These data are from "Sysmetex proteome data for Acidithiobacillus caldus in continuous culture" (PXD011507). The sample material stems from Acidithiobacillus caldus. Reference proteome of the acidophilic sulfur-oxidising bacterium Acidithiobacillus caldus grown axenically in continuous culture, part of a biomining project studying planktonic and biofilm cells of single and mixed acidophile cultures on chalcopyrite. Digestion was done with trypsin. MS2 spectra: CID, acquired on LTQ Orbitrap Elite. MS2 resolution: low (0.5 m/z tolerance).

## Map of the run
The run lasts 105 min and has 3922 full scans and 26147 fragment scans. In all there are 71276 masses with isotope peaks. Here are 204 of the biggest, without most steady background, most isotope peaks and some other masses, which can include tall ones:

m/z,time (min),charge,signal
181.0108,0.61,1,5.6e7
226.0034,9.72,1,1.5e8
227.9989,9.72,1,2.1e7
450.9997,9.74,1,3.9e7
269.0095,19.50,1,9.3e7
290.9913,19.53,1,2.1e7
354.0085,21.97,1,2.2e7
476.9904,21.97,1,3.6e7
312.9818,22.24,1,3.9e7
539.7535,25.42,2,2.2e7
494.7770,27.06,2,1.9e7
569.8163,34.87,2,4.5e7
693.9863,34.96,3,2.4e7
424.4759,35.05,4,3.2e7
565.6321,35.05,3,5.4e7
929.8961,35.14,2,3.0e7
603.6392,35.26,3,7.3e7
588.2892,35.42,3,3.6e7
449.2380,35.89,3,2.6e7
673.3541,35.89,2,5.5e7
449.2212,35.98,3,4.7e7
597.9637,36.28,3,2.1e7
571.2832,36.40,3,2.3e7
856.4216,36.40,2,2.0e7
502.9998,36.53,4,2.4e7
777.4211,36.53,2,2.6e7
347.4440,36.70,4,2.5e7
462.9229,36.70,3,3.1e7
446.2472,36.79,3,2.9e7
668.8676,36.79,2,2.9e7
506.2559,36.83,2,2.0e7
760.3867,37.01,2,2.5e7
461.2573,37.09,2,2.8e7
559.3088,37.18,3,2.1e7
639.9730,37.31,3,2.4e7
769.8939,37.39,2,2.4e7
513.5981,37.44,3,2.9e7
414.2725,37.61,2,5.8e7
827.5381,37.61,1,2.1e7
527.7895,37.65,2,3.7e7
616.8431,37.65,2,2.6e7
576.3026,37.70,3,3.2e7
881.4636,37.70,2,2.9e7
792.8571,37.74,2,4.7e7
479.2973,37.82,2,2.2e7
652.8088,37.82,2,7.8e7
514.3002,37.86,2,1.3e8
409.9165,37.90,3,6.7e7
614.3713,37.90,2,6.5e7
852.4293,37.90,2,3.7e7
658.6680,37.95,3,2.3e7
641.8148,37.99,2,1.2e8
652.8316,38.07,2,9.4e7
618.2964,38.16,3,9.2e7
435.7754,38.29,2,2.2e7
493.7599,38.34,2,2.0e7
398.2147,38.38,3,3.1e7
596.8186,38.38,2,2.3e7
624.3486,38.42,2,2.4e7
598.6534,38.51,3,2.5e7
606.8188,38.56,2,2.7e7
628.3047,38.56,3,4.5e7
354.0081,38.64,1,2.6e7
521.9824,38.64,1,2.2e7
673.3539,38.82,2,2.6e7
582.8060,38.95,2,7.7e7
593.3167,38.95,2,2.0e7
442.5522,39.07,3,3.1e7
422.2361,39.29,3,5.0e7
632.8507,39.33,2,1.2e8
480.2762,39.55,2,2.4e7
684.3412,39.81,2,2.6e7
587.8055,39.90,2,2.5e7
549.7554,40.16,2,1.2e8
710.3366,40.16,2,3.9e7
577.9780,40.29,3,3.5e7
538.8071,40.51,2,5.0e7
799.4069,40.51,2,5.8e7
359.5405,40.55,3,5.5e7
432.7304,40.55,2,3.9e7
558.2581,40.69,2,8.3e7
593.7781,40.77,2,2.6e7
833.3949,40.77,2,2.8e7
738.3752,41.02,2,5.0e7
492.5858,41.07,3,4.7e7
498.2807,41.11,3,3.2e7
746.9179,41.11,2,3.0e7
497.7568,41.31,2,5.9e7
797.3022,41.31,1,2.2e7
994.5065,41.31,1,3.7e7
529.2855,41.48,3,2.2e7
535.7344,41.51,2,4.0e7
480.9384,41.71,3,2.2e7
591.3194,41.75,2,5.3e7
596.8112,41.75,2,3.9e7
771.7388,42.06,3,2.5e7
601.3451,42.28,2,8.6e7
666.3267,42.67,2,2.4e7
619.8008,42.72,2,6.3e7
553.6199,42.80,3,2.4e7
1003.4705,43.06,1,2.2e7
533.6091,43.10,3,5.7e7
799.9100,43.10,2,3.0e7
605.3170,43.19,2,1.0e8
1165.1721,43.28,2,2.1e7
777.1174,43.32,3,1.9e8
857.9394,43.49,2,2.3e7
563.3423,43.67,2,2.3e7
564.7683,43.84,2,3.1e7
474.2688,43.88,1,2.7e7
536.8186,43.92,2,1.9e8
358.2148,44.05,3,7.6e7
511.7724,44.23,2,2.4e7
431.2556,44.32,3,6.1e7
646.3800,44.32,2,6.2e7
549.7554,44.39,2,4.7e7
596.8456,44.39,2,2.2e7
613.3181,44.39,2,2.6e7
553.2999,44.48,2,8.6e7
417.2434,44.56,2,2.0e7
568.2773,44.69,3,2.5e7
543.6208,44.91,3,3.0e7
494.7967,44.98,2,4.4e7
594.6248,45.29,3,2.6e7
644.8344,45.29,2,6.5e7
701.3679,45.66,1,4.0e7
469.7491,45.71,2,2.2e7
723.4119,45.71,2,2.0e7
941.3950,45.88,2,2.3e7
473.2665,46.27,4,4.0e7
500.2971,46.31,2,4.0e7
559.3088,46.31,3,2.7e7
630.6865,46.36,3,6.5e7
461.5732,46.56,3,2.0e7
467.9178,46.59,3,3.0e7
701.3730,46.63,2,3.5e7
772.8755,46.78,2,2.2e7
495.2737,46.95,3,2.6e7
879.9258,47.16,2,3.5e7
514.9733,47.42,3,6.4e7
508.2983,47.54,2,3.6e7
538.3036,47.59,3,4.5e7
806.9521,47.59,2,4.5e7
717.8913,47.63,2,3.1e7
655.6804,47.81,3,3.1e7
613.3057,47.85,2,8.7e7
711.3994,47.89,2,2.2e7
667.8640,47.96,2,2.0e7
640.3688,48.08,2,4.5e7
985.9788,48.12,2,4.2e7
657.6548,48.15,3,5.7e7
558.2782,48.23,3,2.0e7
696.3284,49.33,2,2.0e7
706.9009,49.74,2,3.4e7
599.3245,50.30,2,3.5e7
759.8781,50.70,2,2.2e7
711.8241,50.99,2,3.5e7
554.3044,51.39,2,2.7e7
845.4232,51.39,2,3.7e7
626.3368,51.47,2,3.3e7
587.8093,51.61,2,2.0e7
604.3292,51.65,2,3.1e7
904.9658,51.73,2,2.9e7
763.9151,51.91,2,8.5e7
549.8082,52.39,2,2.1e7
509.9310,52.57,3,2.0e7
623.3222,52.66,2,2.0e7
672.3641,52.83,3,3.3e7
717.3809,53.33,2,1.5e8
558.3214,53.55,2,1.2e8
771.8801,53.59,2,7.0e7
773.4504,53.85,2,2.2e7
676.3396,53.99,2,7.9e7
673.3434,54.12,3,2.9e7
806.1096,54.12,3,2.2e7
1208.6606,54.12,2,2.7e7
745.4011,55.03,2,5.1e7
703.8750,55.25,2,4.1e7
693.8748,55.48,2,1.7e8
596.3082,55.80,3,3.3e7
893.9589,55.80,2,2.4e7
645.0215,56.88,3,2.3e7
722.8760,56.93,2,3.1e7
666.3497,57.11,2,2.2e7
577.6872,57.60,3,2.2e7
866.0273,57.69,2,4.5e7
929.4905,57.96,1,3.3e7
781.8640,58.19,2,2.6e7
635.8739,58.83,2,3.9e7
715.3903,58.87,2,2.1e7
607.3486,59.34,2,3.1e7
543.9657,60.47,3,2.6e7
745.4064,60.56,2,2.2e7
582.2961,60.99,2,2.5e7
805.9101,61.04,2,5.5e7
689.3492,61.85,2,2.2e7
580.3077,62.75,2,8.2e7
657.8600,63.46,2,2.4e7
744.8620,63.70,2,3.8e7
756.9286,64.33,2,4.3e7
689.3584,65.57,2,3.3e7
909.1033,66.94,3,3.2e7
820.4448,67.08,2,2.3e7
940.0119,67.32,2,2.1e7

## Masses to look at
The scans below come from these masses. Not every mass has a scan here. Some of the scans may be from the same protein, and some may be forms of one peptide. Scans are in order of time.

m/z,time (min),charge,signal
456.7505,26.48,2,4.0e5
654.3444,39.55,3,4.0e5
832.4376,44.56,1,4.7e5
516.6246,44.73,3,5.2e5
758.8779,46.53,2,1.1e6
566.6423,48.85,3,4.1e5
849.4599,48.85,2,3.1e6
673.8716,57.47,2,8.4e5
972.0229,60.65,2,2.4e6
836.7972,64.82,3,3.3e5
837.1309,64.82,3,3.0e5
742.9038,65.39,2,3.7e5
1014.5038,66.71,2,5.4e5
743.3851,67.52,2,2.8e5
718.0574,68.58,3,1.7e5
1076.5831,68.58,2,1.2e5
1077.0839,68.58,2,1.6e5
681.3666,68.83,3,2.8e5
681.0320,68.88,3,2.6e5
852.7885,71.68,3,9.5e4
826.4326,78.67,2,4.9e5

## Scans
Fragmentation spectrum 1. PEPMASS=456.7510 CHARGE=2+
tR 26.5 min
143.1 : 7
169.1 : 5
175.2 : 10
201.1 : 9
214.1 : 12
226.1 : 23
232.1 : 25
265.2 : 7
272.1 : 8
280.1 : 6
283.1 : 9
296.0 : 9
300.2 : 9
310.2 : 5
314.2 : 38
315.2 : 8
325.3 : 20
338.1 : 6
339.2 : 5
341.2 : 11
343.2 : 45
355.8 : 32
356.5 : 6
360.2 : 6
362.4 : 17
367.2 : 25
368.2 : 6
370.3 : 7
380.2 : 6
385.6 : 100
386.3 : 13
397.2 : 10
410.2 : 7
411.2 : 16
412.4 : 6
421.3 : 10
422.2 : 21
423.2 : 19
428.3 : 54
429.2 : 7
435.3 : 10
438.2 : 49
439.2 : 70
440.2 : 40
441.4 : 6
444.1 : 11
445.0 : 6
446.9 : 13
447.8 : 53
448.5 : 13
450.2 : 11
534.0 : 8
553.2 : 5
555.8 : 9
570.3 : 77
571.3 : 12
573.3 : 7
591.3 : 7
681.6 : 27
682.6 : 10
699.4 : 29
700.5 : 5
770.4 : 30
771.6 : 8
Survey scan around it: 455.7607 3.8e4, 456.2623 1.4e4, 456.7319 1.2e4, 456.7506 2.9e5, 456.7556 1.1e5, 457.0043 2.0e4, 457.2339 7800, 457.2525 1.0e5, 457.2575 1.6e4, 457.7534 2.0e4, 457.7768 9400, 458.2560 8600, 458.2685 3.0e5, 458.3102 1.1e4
Peak identities:
| m/z | ion |
|---|---|
| 175.2 | y1 |
| 232.1 | y2 |
| 360.2 | y3 |
| 570.3 | y5 |
| 699.4 | y6 |
| 770.4 | y7 |
| 385.6 | y7++ |
| 421.3 | y8++ |
| 143.1 | b2 |
| 214.1 | b3 |
| 343.2 | b4 |
| 438.2 | b5-H2O |
| 447.8 | prec-H2O++ |
| 571.3 | y5 isotope |
| 700.5 | y6 isotope |
Sequence: AAAELPQGR
Probability correct: 99%
Source protein: Aspartate--tRNA(Asp/Asn) ligase (aspS, A0A1E7YMU7)

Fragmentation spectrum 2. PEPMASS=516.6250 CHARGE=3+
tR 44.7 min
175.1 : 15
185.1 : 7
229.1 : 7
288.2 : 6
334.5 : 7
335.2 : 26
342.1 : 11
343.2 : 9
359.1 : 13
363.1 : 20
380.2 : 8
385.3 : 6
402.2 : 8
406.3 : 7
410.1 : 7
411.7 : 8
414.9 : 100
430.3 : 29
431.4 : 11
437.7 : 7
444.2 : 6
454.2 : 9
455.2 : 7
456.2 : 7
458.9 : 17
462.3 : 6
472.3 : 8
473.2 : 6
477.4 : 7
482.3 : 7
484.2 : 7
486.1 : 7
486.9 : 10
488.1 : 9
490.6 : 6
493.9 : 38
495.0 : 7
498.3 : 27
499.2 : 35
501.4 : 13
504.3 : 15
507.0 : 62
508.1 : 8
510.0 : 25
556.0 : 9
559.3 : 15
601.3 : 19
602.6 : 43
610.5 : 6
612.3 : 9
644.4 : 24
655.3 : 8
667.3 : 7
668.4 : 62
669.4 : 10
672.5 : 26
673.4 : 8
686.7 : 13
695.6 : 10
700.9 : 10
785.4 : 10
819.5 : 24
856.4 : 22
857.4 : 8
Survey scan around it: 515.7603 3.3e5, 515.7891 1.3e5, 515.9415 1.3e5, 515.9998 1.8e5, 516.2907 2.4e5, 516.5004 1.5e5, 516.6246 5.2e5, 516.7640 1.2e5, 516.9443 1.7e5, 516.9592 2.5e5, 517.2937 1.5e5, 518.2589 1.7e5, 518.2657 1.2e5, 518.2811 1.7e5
Peak identities: no assignments
Sequence: unidentified

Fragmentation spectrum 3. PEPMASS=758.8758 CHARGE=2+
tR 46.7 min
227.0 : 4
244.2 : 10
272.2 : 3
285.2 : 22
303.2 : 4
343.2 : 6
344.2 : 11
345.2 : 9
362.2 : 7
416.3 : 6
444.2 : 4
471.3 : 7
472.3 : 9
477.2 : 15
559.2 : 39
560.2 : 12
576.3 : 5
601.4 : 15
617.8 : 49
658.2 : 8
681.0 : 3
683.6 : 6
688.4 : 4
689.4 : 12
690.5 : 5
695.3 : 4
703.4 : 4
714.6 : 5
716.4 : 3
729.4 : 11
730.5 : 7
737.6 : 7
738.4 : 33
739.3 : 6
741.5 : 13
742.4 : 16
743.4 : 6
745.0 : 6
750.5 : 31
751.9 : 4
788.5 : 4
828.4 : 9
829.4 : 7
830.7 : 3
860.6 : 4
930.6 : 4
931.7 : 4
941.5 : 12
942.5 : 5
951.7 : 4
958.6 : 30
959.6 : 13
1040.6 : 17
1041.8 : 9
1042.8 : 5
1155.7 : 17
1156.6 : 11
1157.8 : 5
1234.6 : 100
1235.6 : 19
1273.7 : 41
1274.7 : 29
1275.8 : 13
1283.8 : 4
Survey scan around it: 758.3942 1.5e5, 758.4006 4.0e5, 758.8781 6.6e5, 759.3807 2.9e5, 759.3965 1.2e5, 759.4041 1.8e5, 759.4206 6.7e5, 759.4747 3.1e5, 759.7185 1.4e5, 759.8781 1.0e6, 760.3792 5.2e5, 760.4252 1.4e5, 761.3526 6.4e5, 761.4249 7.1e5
Peak identities: no assignments
Sequence: no reliable match

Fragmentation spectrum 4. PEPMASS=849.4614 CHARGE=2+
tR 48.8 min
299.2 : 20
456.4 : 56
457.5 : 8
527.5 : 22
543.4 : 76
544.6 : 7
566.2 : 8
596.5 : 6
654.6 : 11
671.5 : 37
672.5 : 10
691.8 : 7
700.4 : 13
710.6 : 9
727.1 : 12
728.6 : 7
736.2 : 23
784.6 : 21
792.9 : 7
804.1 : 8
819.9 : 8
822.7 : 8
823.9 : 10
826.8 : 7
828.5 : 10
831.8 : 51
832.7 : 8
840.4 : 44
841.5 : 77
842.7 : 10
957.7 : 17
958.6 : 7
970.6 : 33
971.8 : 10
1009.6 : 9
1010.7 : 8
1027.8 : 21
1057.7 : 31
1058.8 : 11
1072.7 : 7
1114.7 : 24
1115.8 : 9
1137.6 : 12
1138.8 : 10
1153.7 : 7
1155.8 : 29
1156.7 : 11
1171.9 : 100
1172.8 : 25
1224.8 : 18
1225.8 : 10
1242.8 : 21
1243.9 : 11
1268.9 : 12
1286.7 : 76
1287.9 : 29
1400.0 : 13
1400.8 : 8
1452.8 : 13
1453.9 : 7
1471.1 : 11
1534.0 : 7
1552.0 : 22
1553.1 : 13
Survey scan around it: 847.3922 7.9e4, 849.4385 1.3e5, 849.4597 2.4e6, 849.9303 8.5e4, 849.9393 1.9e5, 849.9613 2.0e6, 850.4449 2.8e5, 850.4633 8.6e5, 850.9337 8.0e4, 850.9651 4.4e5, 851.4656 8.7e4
Peak identities:
| m/z | ion |
|---|---|
| 456.4 | y4 |
| 543.4 | y5 |
| 671.5 | y6 |
| 784.6 | y7 |
| 841.5 | y8 |
| 970.6 | y9 |
| 1057.7 | y10 |
| 1114.7 | y11 |
| 1171.9 | y12 |
| 1286.7 | y13 |
| 1400.0 | y14 |
| 1471.1 | y15 |
| 736.2 | y15++ |
| 792.9 | y16++ |
| 299.2 | b3 |
| 527.5 | b5 |
| 728.6 | b8 |
| 1027.8 | b11 |
| 1155.8 | b12 |
| 1242.8 | b13 |
| 1452.8 | b15 |
| 1552.0 | b16 |
| 654.6 | y6-NH3 |
| 1153.7 | y12-H2O |
| 566.2 | b6-H2O |
| 1009.6 | b11-H2O |
| 1137.6 | b12-H2O |
| 1534.0 | b16-H2O |
| 700.4 | y14++ or a8 |
| 840.4 | prec-H2O++ |
| 457.5 | y4 isotope |
| 544.6 | y5 isotope |
| 672.5 | y6 isotope |
| 842.7 | y8 isotope |
| 971.8 | y9 isotope |
| 1058.8 | y10 isotope |
| 1115.8 | y11 isotope |
| 1138.8 | b12-H2O isotope |
| 1156.7 | b12 isotope |
| 1172.8 | y12 isotope |
| 1243.9 | b13 isotope |
| 1287.9 | y13 isotope |
| 1400.8 | y14 isotope |
| 1553.1 | b16 isotope |
Sequence: INALDGGSEGLQSPIVK
Probability correct: 99%
Source protein: Aspartate--tRNA(Asp/Asn) ligase (aspS, A0A1E7YMU7)

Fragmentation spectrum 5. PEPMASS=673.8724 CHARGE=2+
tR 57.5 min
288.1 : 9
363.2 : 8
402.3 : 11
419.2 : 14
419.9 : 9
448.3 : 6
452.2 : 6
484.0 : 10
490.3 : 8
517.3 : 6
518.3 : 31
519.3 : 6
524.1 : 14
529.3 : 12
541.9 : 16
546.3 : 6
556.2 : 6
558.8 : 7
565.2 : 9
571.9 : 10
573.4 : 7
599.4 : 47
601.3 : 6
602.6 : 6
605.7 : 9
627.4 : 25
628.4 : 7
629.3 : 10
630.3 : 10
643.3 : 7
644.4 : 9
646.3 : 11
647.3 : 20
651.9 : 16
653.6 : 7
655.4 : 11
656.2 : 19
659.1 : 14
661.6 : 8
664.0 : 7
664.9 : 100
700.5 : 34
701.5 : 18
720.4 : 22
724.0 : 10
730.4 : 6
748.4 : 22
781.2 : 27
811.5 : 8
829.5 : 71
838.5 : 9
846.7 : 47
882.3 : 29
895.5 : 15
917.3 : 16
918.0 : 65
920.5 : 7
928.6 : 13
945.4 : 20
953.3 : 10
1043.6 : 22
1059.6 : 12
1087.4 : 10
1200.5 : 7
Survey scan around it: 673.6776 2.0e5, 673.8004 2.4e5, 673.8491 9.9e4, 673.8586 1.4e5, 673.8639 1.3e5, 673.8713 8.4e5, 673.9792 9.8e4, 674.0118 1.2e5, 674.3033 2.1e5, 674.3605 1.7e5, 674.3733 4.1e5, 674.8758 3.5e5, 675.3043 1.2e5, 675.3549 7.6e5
Peak identities:
| m/z | ion |
|---|---|
| 599.4 | y5 |
| 700.5 | y6 |
| 829.5 | y7 |
| 928.6 | y8 |
| 1043.6 | y9 |
| 571.9 | y10++ |
| 419.2 | b4 |
| 518.3 | b5 |
| 647.3 | b6 |
| 748.4 | b7 |
| 811.5 | y7-H2O |
| 629.3 | b6-H2O |
| 730.4 | b7-H2O |
| 490.3 | a5 |
| 720.4 | a7 |
| 664.9 | prec-H2O++ |
| 519.3 | b5 isotope |
| 701.5 | y6 isotope |
Sequence: GFVDVETPILTR
Probability correct: 98%
Source protein: Aspartate--tRNA(Asp/Asn) ligase (aspS, A0A1E7YMU7)

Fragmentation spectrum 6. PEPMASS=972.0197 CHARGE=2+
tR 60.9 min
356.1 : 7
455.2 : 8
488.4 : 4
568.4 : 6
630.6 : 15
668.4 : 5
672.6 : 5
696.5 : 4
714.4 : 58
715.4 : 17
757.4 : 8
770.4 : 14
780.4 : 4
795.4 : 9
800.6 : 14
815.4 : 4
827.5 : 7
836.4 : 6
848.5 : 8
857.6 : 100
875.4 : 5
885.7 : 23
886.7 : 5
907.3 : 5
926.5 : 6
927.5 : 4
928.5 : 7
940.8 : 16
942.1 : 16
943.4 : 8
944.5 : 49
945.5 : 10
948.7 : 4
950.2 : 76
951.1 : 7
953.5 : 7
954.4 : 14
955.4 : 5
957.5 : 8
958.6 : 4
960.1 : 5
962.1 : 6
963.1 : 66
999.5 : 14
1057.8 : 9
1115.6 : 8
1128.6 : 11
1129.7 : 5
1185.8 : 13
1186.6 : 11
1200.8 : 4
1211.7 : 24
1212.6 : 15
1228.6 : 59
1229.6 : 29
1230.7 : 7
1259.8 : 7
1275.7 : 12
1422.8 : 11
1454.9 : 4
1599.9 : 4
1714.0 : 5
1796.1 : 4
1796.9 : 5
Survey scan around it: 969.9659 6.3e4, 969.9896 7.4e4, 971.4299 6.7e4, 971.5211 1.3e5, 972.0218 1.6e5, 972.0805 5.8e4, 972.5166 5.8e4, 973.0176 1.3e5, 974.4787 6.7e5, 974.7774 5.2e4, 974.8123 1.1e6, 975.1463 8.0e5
Peak identities:
| m/z | ion |
|---|---|
| 944.5 | y8 |
| 1057.8 | y9 |
| 1128.6 | y10 |
| 1275.7 | y11 |
| 1422.8 | y12 |
| 780.4 | y13++ |
| 1714.0 | y15 |
| 857.6 | y15++ |
| 668.4 | b6 |
| 815.4 | b7 |
| 999.5 | b9 |
| 1796.9 | b16 |
| 926.5 | y8-H2O |
| 1599.9 | y14-NH3 |
| 848.5 | y15-H2O++ |
| 356.1 | a4 |
| 963.1 | prec-H2O++ |
| 945.5 | y8 isotope |
| 1129.7 | y10 isotope |
Sequence: TQPGHFFALPQSPQIFK
Probability correct: 99%
Source protein: Aspartate--tRNA(Asp/Asn) ligase (aspS, A0A1E7YMU7)

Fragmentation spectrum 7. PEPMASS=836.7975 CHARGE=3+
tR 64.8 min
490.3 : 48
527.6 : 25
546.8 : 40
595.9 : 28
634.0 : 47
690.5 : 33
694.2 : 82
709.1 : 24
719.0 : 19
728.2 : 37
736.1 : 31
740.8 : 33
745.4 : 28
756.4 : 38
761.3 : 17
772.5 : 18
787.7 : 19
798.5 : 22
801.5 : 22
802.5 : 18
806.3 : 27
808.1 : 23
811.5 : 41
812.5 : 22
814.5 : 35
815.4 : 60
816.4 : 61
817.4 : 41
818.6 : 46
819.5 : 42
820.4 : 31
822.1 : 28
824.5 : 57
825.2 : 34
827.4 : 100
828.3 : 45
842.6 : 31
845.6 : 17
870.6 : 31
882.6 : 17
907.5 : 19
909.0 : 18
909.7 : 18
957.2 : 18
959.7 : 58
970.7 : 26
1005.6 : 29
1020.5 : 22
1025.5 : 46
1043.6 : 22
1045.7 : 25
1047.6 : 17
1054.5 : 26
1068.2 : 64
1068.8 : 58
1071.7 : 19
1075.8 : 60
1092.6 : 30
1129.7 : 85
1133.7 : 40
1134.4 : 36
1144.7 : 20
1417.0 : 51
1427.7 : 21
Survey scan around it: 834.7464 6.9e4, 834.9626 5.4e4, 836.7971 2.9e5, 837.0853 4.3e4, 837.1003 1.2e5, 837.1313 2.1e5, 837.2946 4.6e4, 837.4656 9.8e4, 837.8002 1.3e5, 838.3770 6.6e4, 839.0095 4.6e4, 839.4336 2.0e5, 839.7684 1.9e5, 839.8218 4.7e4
Peak identities:
| m/z | ion |
|---|---|
| 1129.7 | y10 |
| 728.2 | y13++ |
| 1054.5 | b10 |
| 634.0 | b12++ |
| 690.5 | b13++ |
| 1025.5 | b19++ |
| 1075.8 | b20++ |
| 719.0 | y13-H2O++ |
| 882.6 | y16-H2O++ |
| 798.5 | a8 |
Sequence: ISRADSPVEVLVIPTNEDLTIAR
Probability correct: 90%
Source protein: Acetate kinase (ackA, A0A1E7YQ27)

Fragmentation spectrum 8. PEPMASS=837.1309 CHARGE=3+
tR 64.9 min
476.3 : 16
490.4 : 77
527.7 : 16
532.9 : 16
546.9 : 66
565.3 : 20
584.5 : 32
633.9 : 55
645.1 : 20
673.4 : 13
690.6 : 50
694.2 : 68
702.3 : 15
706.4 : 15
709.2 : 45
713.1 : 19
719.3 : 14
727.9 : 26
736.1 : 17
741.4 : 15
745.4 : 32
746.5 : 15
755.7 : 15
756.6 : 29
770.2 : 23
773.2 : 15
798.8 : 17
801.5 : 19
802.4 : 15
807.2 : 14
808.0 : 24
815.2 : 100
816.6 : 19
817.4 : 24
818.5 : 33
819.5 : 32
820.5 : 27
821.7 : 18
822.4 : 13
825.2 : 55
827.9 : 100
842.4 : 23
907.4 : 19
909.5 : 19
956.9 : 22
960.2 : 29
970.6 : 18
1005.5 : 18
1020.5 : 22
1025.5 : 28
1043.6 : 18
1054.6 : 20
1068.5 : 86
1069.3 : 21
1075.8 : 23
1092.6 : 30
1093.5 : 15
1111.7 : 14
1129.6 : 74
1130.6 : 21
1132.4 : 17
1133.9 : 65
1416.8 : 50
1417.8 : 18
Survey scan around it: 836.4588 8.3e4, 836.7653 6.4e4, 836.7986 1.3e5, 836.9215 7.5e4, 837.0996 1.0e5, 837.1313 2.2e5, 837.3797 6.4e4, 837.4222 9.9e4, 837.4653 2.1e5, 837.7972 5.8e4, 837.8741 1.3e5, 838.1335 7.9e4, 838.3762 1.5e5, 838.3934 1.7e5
Peak identities:
| m/z | ion |
|---|---|
| 817.4 | y7 |
| 1129.6 | y10 |
| 565.3 | y10++ |
| 727.9 | y13++ |
| 842.4 | y15++ |
| 1054.6 | b10 |
| 584.5 | b11++ |
| 633.9 | b12++ |
| 690.6 | b13++ |
| 1025.5 | b19++ |
| 1075.8 | b20++ |
| 1132.4 | b21++ |
| 1130.6 | y10 isotope |
Sequence: ISRADSPVEVLVIPTNEDLTIAR isolated at M+1
Probability correct: 75%
Other candidates: something else [25%]
Source protein: Acetate kinase (ackA, A0A1E7YQ27), if the peptide is right

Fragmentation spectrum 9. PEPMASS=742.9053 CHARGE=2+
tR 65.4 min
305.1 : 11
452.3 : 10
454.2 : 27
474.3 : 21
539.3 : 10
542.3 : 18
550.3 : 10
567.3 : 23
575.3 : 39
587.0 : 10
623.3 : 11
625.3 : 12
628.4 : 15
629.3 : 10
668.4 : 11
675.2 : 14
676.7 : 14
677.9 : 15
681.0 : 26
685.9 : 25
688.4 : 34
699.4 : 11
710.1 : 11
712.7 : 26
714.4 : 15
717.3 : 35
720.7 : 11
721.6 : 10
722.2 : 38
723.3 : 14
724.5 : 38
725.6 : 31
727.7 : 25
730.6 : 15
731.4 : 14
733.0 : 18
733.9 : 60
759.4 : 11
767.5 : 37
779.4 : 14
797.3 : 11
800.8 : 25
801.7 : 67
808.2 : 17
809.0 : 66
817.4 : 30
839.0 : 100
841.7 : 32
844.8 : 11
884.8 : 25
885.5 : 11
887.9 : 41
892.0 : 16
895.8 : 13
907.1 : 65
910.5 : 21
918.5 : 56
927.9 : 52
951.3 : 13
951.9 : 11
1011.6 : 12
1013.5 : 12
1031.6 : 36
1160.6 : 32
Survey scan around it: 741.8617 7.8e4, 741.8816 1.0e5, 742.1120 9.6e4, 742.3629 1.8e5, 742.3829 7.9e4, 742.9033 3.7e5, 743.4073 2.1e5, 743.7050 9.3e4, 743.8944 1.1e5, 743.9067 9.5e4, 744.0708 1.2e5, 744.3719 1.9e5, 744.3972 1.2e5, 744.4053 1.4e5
Peak identities:
| m/z | ion |
|---|---|
| 474.3 | y4 |
| 575.3 | y5 |
| 688.4 | y6 |
| 817.4 | y7 |
| 918.5 | y8 |
| 1031.6 | y9 |
| 1160.6 | y10 |
| 685.9 | y12++ |
| 454.2 | b4 |
| 567.3 | b5 |
| 668.4 | b6 |
| 797.3 | b7 |
| 910.5 | b8 |
| 1011.6 | b9 |
| 550.3 | b5-NH3 |
| 779.4 | b7-H2O |
| 539.3 | a5 |
| 733.9 | prec-H2O++ |
Sequence: NPLELTELTDLAR
Probability correct: 99%
Source protein: Aspartate--tRNA(Asp/Asn) ligase (aspS, A0A1E7YMU7)

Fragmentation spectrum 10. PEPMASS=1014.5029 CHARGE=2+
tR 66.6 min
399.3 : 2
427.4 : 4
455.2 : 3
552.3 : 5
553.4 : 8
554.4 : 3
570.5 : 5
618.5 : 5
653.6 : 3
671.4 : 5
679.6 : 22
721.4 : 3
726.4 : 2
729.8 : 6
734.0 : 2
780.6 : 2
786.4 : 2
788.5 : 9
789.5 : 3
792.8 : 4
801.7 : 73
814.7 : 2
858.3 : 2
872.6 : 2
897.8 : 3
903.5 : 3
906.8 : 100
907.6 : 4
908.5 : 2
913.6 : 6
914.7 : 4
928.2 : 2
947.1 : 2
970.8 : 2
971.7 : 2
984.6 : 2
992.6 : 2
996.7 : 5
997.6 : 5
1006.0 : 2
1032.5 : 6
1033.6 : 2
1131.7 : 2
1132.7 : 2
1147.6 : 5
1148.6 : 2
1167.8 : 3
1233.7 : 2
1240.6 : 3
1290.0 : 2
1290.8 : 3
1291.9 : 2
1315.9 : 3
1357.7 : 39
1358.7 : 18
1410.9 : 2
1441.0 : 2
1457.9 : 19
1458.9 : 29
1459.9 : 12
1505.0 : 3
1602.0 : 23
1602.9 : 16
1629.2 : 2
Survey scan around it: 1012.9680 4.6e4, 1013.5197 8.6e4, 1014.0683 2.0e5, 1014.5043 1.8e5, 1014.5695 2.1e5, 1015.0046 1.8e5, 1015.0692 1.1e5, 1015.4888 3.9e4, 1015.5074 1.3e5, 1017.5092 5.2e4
Peak identities:
| m/z | ion |
|---|---|
| 618.5 | y5 |
| 788.5 | y7 |
| 903.5 | y8 |
| 1032.5 | y9 |
| 1147.6 | y10 |
| 1357.7 | y12 |
| 679.6 | y12++ |
| 1505.0 | y13 |
| 1602.0 | y14 |
| 801.7 | y14++ |
| 906.8 | y16++ |
| 427.4 | b4 |
| 671.4 | b6 |
| 996.7 | b9 |
| 1240.6 | b11 |
| 789.5 | y7 isotope |
| 1033.6 | y9 isotope |
| 1148.6 | y10 isotope |
| 1358.7 | y12 isotope |
| 1602.9 | y14 isotope |
Sequence: SEPLPFPLDEDGISENLR
Probability correct: 99%
Source protein: Aspartate--tRNA(Asp/Asn) ligase (aspS, A0A1E7YMU7)

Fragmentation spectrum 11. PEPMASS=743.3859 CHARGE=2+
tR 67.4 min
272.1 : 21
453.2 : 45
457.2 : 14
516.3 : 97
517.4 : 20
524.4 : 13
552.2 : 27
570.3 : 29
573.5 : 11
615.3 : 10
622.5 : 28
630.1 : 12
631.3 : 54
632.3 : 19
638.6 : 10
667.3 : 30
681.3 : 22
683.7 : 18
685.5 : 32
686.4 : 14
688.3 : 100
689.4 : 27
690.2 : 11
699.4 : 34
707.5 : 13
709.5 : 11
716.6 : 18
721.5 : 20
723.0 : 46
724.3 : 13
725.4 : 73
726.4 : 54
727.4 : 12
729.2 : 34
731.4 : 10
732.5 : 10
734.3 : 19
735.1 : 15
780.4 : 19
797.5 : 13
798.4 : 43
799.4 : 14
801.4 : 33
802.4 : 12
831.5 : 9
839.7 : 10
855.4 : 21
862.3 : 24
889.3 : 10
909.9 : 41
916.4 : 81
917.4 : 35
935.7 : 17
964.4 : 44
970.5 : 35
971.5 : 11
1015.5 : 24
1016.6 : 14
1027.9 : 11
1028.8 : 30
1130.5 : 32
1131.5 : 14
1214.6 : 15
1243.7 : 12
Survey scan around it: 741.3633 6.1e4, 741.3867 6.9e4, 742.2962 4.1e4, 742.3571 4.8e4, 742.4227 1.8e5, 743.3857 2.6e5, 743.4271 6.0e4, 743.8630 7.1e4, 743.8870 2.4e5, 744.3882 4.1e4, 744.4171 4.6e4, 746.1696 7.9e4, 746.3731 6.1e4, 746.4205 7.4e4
Peak identities:
| m/z | ion |
|---|---|
| 272.1 | y2 |
| 516.3 | y4 |
| 631.3 | y5 |
| 688.3 | y6 |
| 801.4 | y7 |
| 916.4 | y8 |
| 1015.5 | y9 |
| 1130.5 | y10 |
| 1243.7 | y11 |
| 622.5 | y11++ |
| 570.3 | b5 |
| 685.5 | b6 |
| 798.4 | b7 |
| 855.4 | b8 |
| 970.5 | b9 |
| 1214.6 | b11 |
| 453.2 | b4-H2O |
| 552.2 | b5-H2O |
| 667.3 | b6-H2O |
| 780.4 | b7-H2O |
| 734.3 | prec-H2O++ |
| 517.4 | y4 isotope |
| 632.3 | y5 isotope |
| 686.4 | b6 isotope |
| 689.4 | y6 isotope |
| 799.4 | b7 isotope |
| 802.4 | y7 isotope |
| 917.4 | y8 isotope |
| 971.5 | b9 isotope |
| 1016.6 | y9 isotope |
| 1131.5 | y10 isotope |
Sequence: ELLDVDLGDPFPR
Probability correct: 99%
Source protein: Aspartate--tRNA(Asp/Asn) ligase (aspS, A0A1E7YMU7)

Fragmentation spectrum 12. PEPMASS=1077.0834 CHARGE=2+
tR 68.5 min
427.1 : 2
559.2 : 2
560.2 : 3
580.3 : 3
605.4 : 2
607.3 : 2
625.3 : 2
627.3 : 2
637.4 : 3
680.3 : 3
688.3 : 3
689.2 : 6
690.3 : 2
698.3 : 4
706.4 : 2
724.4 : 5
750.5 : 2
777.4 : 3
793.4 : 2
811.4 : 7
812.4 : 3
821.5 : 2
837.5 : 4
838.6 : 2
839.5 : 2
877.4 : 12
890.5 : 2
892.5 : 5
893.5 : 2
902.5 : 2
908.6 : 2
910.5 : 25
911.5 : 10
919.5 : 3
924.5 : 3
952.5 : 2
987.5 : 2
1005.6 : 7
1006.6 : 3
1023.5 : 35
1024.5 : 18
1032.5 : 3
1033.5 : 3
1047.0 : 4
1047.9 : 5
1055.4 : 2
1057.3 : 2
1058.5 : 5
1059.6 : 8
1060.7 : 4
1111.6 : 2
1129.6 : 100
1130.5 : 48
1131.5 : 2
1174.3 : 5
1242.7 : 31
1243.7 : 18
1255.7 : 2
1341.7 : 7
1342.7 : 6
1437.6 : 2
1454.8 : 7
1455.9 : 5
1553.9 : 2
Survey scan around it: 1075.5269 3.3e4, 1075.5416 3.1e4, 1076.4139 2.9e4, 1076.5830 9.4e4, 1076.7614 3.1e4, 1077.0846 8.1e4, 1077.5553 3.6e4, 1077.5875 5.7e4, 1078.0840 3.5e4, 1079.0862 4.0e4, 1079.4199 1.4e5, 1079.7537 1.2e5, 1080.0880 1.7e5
Peak identities:
| m/z | ion |
|---|---|
| 688.3 | y6 |
| 1032.5 | y9 |
| 1129.6 | y10 |
| 1242.7 | y11 |
| 1341.7 | y12 |
| 1454.8 | y13 |
| 777.4 | y14++ |
| 698.3 | b7 |
| 811.4 | b8 |
| 910.5 | b9 |
| 1023.5 | b10 |
| 1111.6 | y10-H2O |
| 680.3 | b7-H2O |
| 793.4 | b8-H2O |
| 892.5 | b9-H2O |
| 1005.6 | b10-H2O |
| 812.4 | b8 isotope |
| 911.5 | b9 isotope |
| 1006.6 | b10-H2O isotope |
| 1024.5 | b10 isotope |
| 1130.5 | y10 isotope |
| 1243.7 | y11 isotope |
| 1342.7 | y12 isotope |
| 1455.9 | y13 isotope |
Sequence: ADSPVEVLVIPTNEDLTIAR isolated at M+1
Probability correct: 90%
Source protein: Acetate kinase (ackA, A0A1E7YQ27)

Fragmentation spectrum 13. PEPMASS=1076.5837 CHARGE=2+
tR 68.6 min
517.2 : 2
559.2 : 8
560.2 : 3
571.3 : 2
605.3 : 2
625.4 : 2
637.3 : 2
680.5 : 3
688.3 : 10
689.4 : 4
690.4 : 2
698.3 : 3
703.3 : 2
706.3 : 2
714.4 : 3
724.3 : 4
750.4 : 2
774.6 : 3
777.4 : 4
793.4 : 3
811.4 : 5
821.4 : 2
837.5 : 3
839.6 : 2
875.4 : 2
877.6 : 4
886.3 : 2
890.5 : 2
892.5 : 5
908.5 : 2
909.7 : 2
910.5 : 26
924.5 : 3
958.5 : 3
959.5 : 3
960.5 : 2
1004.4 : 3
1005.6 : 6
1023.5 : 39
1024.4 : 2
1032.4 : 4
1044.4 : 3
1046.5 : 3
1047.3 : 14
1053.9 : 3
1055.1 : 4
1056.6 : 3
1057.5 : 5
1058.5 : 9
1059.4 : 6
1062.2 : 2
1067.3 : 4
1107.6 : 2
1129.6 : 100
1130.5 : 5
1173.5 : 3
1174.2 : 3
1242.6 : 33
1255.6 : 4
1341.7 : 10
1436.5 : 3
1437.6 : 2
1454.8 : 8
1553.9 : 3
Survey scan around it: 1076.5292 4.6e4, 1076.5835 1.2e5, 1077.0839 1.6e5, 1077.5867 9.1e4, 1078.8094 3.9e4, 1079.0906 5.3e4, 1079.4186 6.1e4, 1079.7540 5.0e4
Peak identities:
| m/z | ion |
|---|---|
| 688.3 | y6 |
| 1032.4 | y9 |
| 1129.6 | y10 |
| 1242.6 | y11 |
| 1341.7 | y12 |
| 1454.8 | y13 |
| 1553.9 | y14 |
| 777.4 | y14++ |
| 698.3 | b7 |
| 811.4 | b8 |
| 910.5 | b9 |
| 1023.5 | b10 |
| 793.4 | b8-H2O |
| 892.5 | b9-H2O |
| 1005.6 | b10-H2O |
| 689.4 | y6 isotope |
| 1024.4 | b10 isotope |
| 1130.5 | y10 isotope |
Sequence: ADSPVEVLVIPTNEDLTIAR
Probability correct: 90%
Source protein: Acetate kinase (ackA, A0A1E7YQ27)

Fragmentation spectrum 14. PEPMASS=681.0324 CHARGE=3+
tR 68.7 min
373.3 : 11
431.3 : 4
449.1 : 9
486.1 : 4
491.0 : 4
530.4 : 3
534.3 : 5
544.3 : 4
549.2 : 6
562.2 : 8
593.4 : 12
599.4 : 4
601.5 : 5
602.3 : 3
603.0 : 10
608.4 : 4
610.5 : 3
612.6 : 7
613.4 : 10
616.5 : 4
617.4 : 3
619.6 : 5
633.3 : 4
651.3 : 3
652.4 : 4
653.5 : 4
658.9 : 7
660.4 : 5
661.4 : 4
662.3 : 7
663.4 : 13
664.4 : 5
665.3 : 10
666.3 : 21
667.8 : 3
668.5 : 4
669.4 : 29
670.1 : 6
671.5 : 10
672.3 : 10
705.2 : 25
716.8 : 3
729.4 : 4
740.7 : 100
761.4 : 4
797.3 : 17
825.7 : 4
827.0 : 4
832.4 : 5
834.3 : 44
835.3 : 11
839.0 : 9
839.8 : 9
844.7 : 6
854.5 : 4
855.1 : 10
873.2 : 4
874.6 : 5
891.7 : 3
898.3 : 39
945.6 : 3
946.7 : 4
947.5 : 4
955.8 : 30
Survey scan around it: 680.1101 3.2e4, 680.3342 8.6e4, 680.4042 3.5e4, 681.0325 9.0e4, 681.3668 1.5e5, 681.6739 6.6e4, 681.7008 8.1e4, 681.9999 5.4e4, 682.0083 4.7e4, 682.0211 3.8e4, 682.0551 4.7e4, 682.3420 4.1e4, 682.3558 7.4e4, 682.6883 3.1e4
Peak identities:
| m/z | ion |
|---|---|
| 669.4 | y11++ |
| 705.2 | y12++ |
| 740.7 | y13++ |
| 797.3 | y14++ |
| 898.3 | y16++ |
| 955.8 | y17++ |
| 449.1 | b4 |
| 562.2 | b5 |
| 633.3 | b6 |
| 652.4 | y5-H2O |
Sequence: MDSDIAALQEALLRPELR
Probability correct: 99%
Source protein: Histidinol-phosphate aminotransferase (hisC, A0A1E7YMG8)

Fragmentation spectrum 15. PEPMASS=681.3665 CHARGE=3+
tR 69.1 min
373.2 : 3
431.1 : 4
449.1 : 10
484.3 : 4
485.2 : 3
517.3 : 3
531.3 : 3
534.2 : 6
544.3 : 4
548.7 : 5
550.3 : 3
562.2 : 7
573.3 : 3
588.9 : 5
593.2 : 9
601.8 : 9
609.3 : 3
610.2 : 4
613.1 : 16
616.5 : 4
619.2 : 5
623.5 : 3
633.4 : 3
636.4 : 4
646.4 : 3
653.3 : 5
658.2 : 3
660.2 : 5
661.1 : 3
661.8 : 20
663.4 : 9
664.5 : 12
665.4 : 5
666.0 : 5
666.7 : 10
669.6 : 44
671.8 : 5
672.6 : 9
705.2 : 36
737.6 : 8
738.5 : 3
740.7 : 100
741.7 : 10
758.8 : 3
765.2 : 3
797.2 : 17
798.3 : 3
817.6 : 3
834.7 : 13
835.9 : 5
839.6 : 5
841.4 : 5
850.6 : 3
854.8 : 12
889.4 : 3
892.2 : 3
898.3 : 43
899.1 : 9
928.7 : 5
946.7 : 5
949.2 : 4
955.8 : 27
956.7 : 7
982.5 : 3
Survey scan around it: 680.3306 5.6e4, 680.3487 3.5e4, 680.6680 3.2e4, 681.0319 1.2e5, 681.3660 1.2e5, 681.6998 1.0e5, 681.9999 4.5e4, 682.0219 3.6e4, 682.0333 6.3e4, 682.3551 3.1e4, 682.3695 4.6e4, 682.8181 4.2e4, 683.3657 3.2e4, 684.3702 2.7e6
Peak identities:
| m/z | ion |
|---|---|
| 613.1 | y10++ |
| 669.6 | y11++ |
| 705.2 | y12++ |
| 740.7 | y13++ |
| 797.2 | y14++ |
| 854.8 | y15++ |
| 898.3 | y16++ |
| 955.8 | y17++ |
| 449.1 | b4 |
| 562.2 | b5 |
| 633.4 | b6 |
| 431.1 | b4-H2O |
Sequence: MDSDIAALQEALLRPELR isolated at M+1
Probability correct: 98%
Source protein: Histidinol-phosphate aminotransferase (hisC, A0A1E7YMG8)

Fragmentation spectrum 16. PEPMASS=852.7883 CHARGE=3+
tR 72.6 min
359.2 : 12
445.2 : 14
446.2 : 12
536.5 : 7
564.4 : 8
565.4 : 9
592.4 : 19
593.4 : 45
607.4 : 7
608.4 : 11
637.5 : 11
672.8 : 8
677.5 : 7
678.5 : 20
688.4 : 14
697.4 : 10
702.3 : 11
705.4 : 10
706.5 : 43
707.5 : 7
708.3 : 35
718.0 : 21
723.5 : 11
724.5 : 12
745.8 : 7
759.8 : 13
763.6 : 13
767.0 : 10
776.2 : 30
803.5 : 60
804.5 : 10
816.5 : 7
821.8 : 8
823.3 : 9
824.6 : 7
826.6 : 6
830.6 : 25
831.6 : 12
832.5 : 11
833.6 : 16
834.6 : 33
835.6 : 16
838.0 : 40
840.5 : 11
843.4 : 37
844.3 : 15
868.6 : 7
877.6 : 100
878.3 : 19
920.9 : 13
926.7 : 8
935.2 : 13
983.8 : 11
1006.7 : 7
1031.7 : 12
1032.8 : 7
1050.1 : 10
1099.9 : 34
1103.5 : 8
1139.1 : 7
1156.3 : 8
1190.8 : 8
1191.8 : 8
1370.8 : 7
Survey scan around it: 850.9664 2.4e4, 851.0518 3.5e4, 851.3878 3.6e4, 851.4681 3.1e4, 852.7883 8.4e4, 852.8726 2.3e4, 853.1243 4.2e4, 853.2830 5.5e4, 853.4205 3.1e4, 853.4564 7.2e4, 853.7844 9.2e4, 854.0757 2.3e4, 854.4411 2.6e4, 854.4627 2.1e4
Peak identities:
| m/z | ion |
|---|---|
| 359.2 | y3 |
| 1031.7 | y9 |
| 637.5 | y11++ |
| 1370.8 | y12 |
| 877.6 | y15++ |
| 983.8 | y17++ |
| 708.3 | y18+++ |
| 803.5 | b7 |
| 763.6 | b13++ |
| 1099.9 | b19++ |
| 1156.3 | b20++ |
| 1191.8 | b21++ |
| 868.6 | y15-H2O++ |
| 688.4 | y6 or b6 |
| 935.2 | b16++ or y16++ |
| 804.5 | b7 isotope |
| 1032.8 | y9 isotope |
Sequence: YGVDRPDLRNPLELTELTDLAR
Probability correct: 99%
Source protein: Aspartate--tRNA(Asp/Asn) ligase (aspS, A0A1E7YMU7)

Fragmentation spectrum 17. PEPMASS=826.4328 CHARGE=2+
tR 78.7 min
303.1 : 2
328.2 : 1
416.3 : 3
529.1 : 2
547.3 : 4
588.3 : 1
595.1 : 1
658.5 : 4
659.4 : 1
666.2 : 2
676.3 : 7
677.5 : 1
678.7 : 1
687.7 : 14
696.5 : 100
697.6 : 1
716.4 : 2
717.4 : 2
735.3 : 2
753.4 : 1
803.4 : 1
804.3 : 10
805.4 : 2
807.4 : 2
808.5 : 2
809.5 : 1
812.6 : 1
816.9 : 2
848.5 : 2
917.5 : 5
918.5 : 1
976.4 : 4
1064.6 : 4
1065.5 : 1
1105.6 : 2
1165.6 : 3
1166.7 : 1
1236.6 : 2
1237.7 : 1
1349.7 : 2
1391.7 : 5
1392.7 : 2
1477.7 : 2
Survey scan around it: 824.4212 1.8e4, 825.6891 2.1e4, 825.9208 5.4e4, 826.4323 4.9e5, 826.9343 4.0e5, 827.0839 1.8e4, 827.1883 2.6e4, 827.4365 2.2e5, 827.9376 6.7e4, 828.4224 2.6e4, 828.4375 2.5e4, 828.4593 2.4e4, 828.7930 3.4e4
Peak identities:
| m/z | ion |
|---|---|
| 416.3 | y3 |
| 547.3 | y4 |
| 676.3 | y5 |
| 804.3 | y6 |
| 917.5 | y7 |
| 1064.6 | y8 |
| 1165.6 | y9 |
| 1391.7 | y11 |
| 696.5 | y11++ |
| 588.3 | b5 |
| 735.3 | b6 |
| 848.5 | b7 |
| 976.4 | b8 |
| 1105.6 | b9 |
| 1236.6 | b10 |
| 1349.7 | b11 |
| 1477.7 | b12 |
| 658.5 | y5-H2O |
| 687.7 | y11-H2O++ |
| 717.4 | b6-H2O |
| 677.5 | y5 isotope |
| 805.4 | y6 isotope |
| 918.5 | y7 isotope |
| 1065.5 | y8 isotope |
| 1166.7 | y9 isotope |
| 1237.7 | b10 isotope |
| 1392.7 | y11 isotope |
Sequence: FLPETFLQEMLQR
Probability correct: 99%
Source protein: Aspartate--tRNA(Asp/Asn) ligase (aspS, A0A1E7YMU7)

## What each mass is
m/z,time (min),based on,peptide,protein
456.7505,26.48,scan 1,AAAELPQGR,aspS
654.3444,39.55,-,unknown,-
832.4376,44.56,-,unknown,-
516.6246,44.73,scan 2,unknown,-
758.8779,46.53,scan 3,unknown,-
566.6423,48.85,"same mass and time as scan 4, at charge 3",INALDGGSEGLQSPIVK,aspS
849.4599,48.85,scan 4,INALDGGSEGLQSPIVK,aspS
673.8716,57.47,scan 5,GFVDVETPILTR,aspS
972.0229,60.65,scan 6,TQPGHFFALPQSPQIFK,aspS
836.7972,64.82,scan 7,ISRADSPVEVLVIPTNEDLTIAR,ackA
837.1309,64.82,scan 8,ISRADSPVEVLVIPTNEDLTIAR isolated at M+1 (uncertain),"ackA, if the peptide is right"
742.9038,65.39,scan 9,NPLELTELTDLAR,aspS
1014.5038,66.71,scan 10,SEPLPFPLDEDGISENLR,aspS
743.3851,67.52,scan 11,ELLDVDLGDPFPR,aspS
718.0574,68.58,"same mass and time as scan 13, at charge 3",ADSPVEVLVIPTNEDLTIAR,ackA
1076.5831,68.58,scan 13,ADSPVEVLVIPTNEDLTIAR,ackA
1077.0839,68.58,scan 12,ADSPVEVLVIPTNEDLTIAR isolated at M+1,ackA
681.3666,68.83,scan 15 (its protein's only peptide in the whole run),MDSDIAALQEALLRPELR isolated at M+1,hisC (rests on one peptide)
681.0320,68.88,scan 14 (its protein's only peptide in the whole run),MDSDIAALQEALLRPELR,hisC (rests on one peptide)
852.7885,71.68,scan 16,YGVDRPDLRNPLELTELTDLAR,aspS
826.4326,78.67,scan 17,FLPETFLQEMLQR,aspS

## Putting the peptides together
- Scans 1, 4, 5, 6, 9, 10, 11, 16 and 17: 9 peptides of Aspartate--tRNA(Asp/Asn) ligase (aspS, A0A1E7YMU7). These scans cover residues 105-122, 157-168, 183-199, 259-271, 281-302, 311-319 and 356-385 of its 596 residues.
- Scans 7, 12 and 13: 2 peptides of Acetate kinase (ackA, A0A1E7YQ27). These scans cover residues 361-383 of its 392 residues. Scan 8 may belong here too.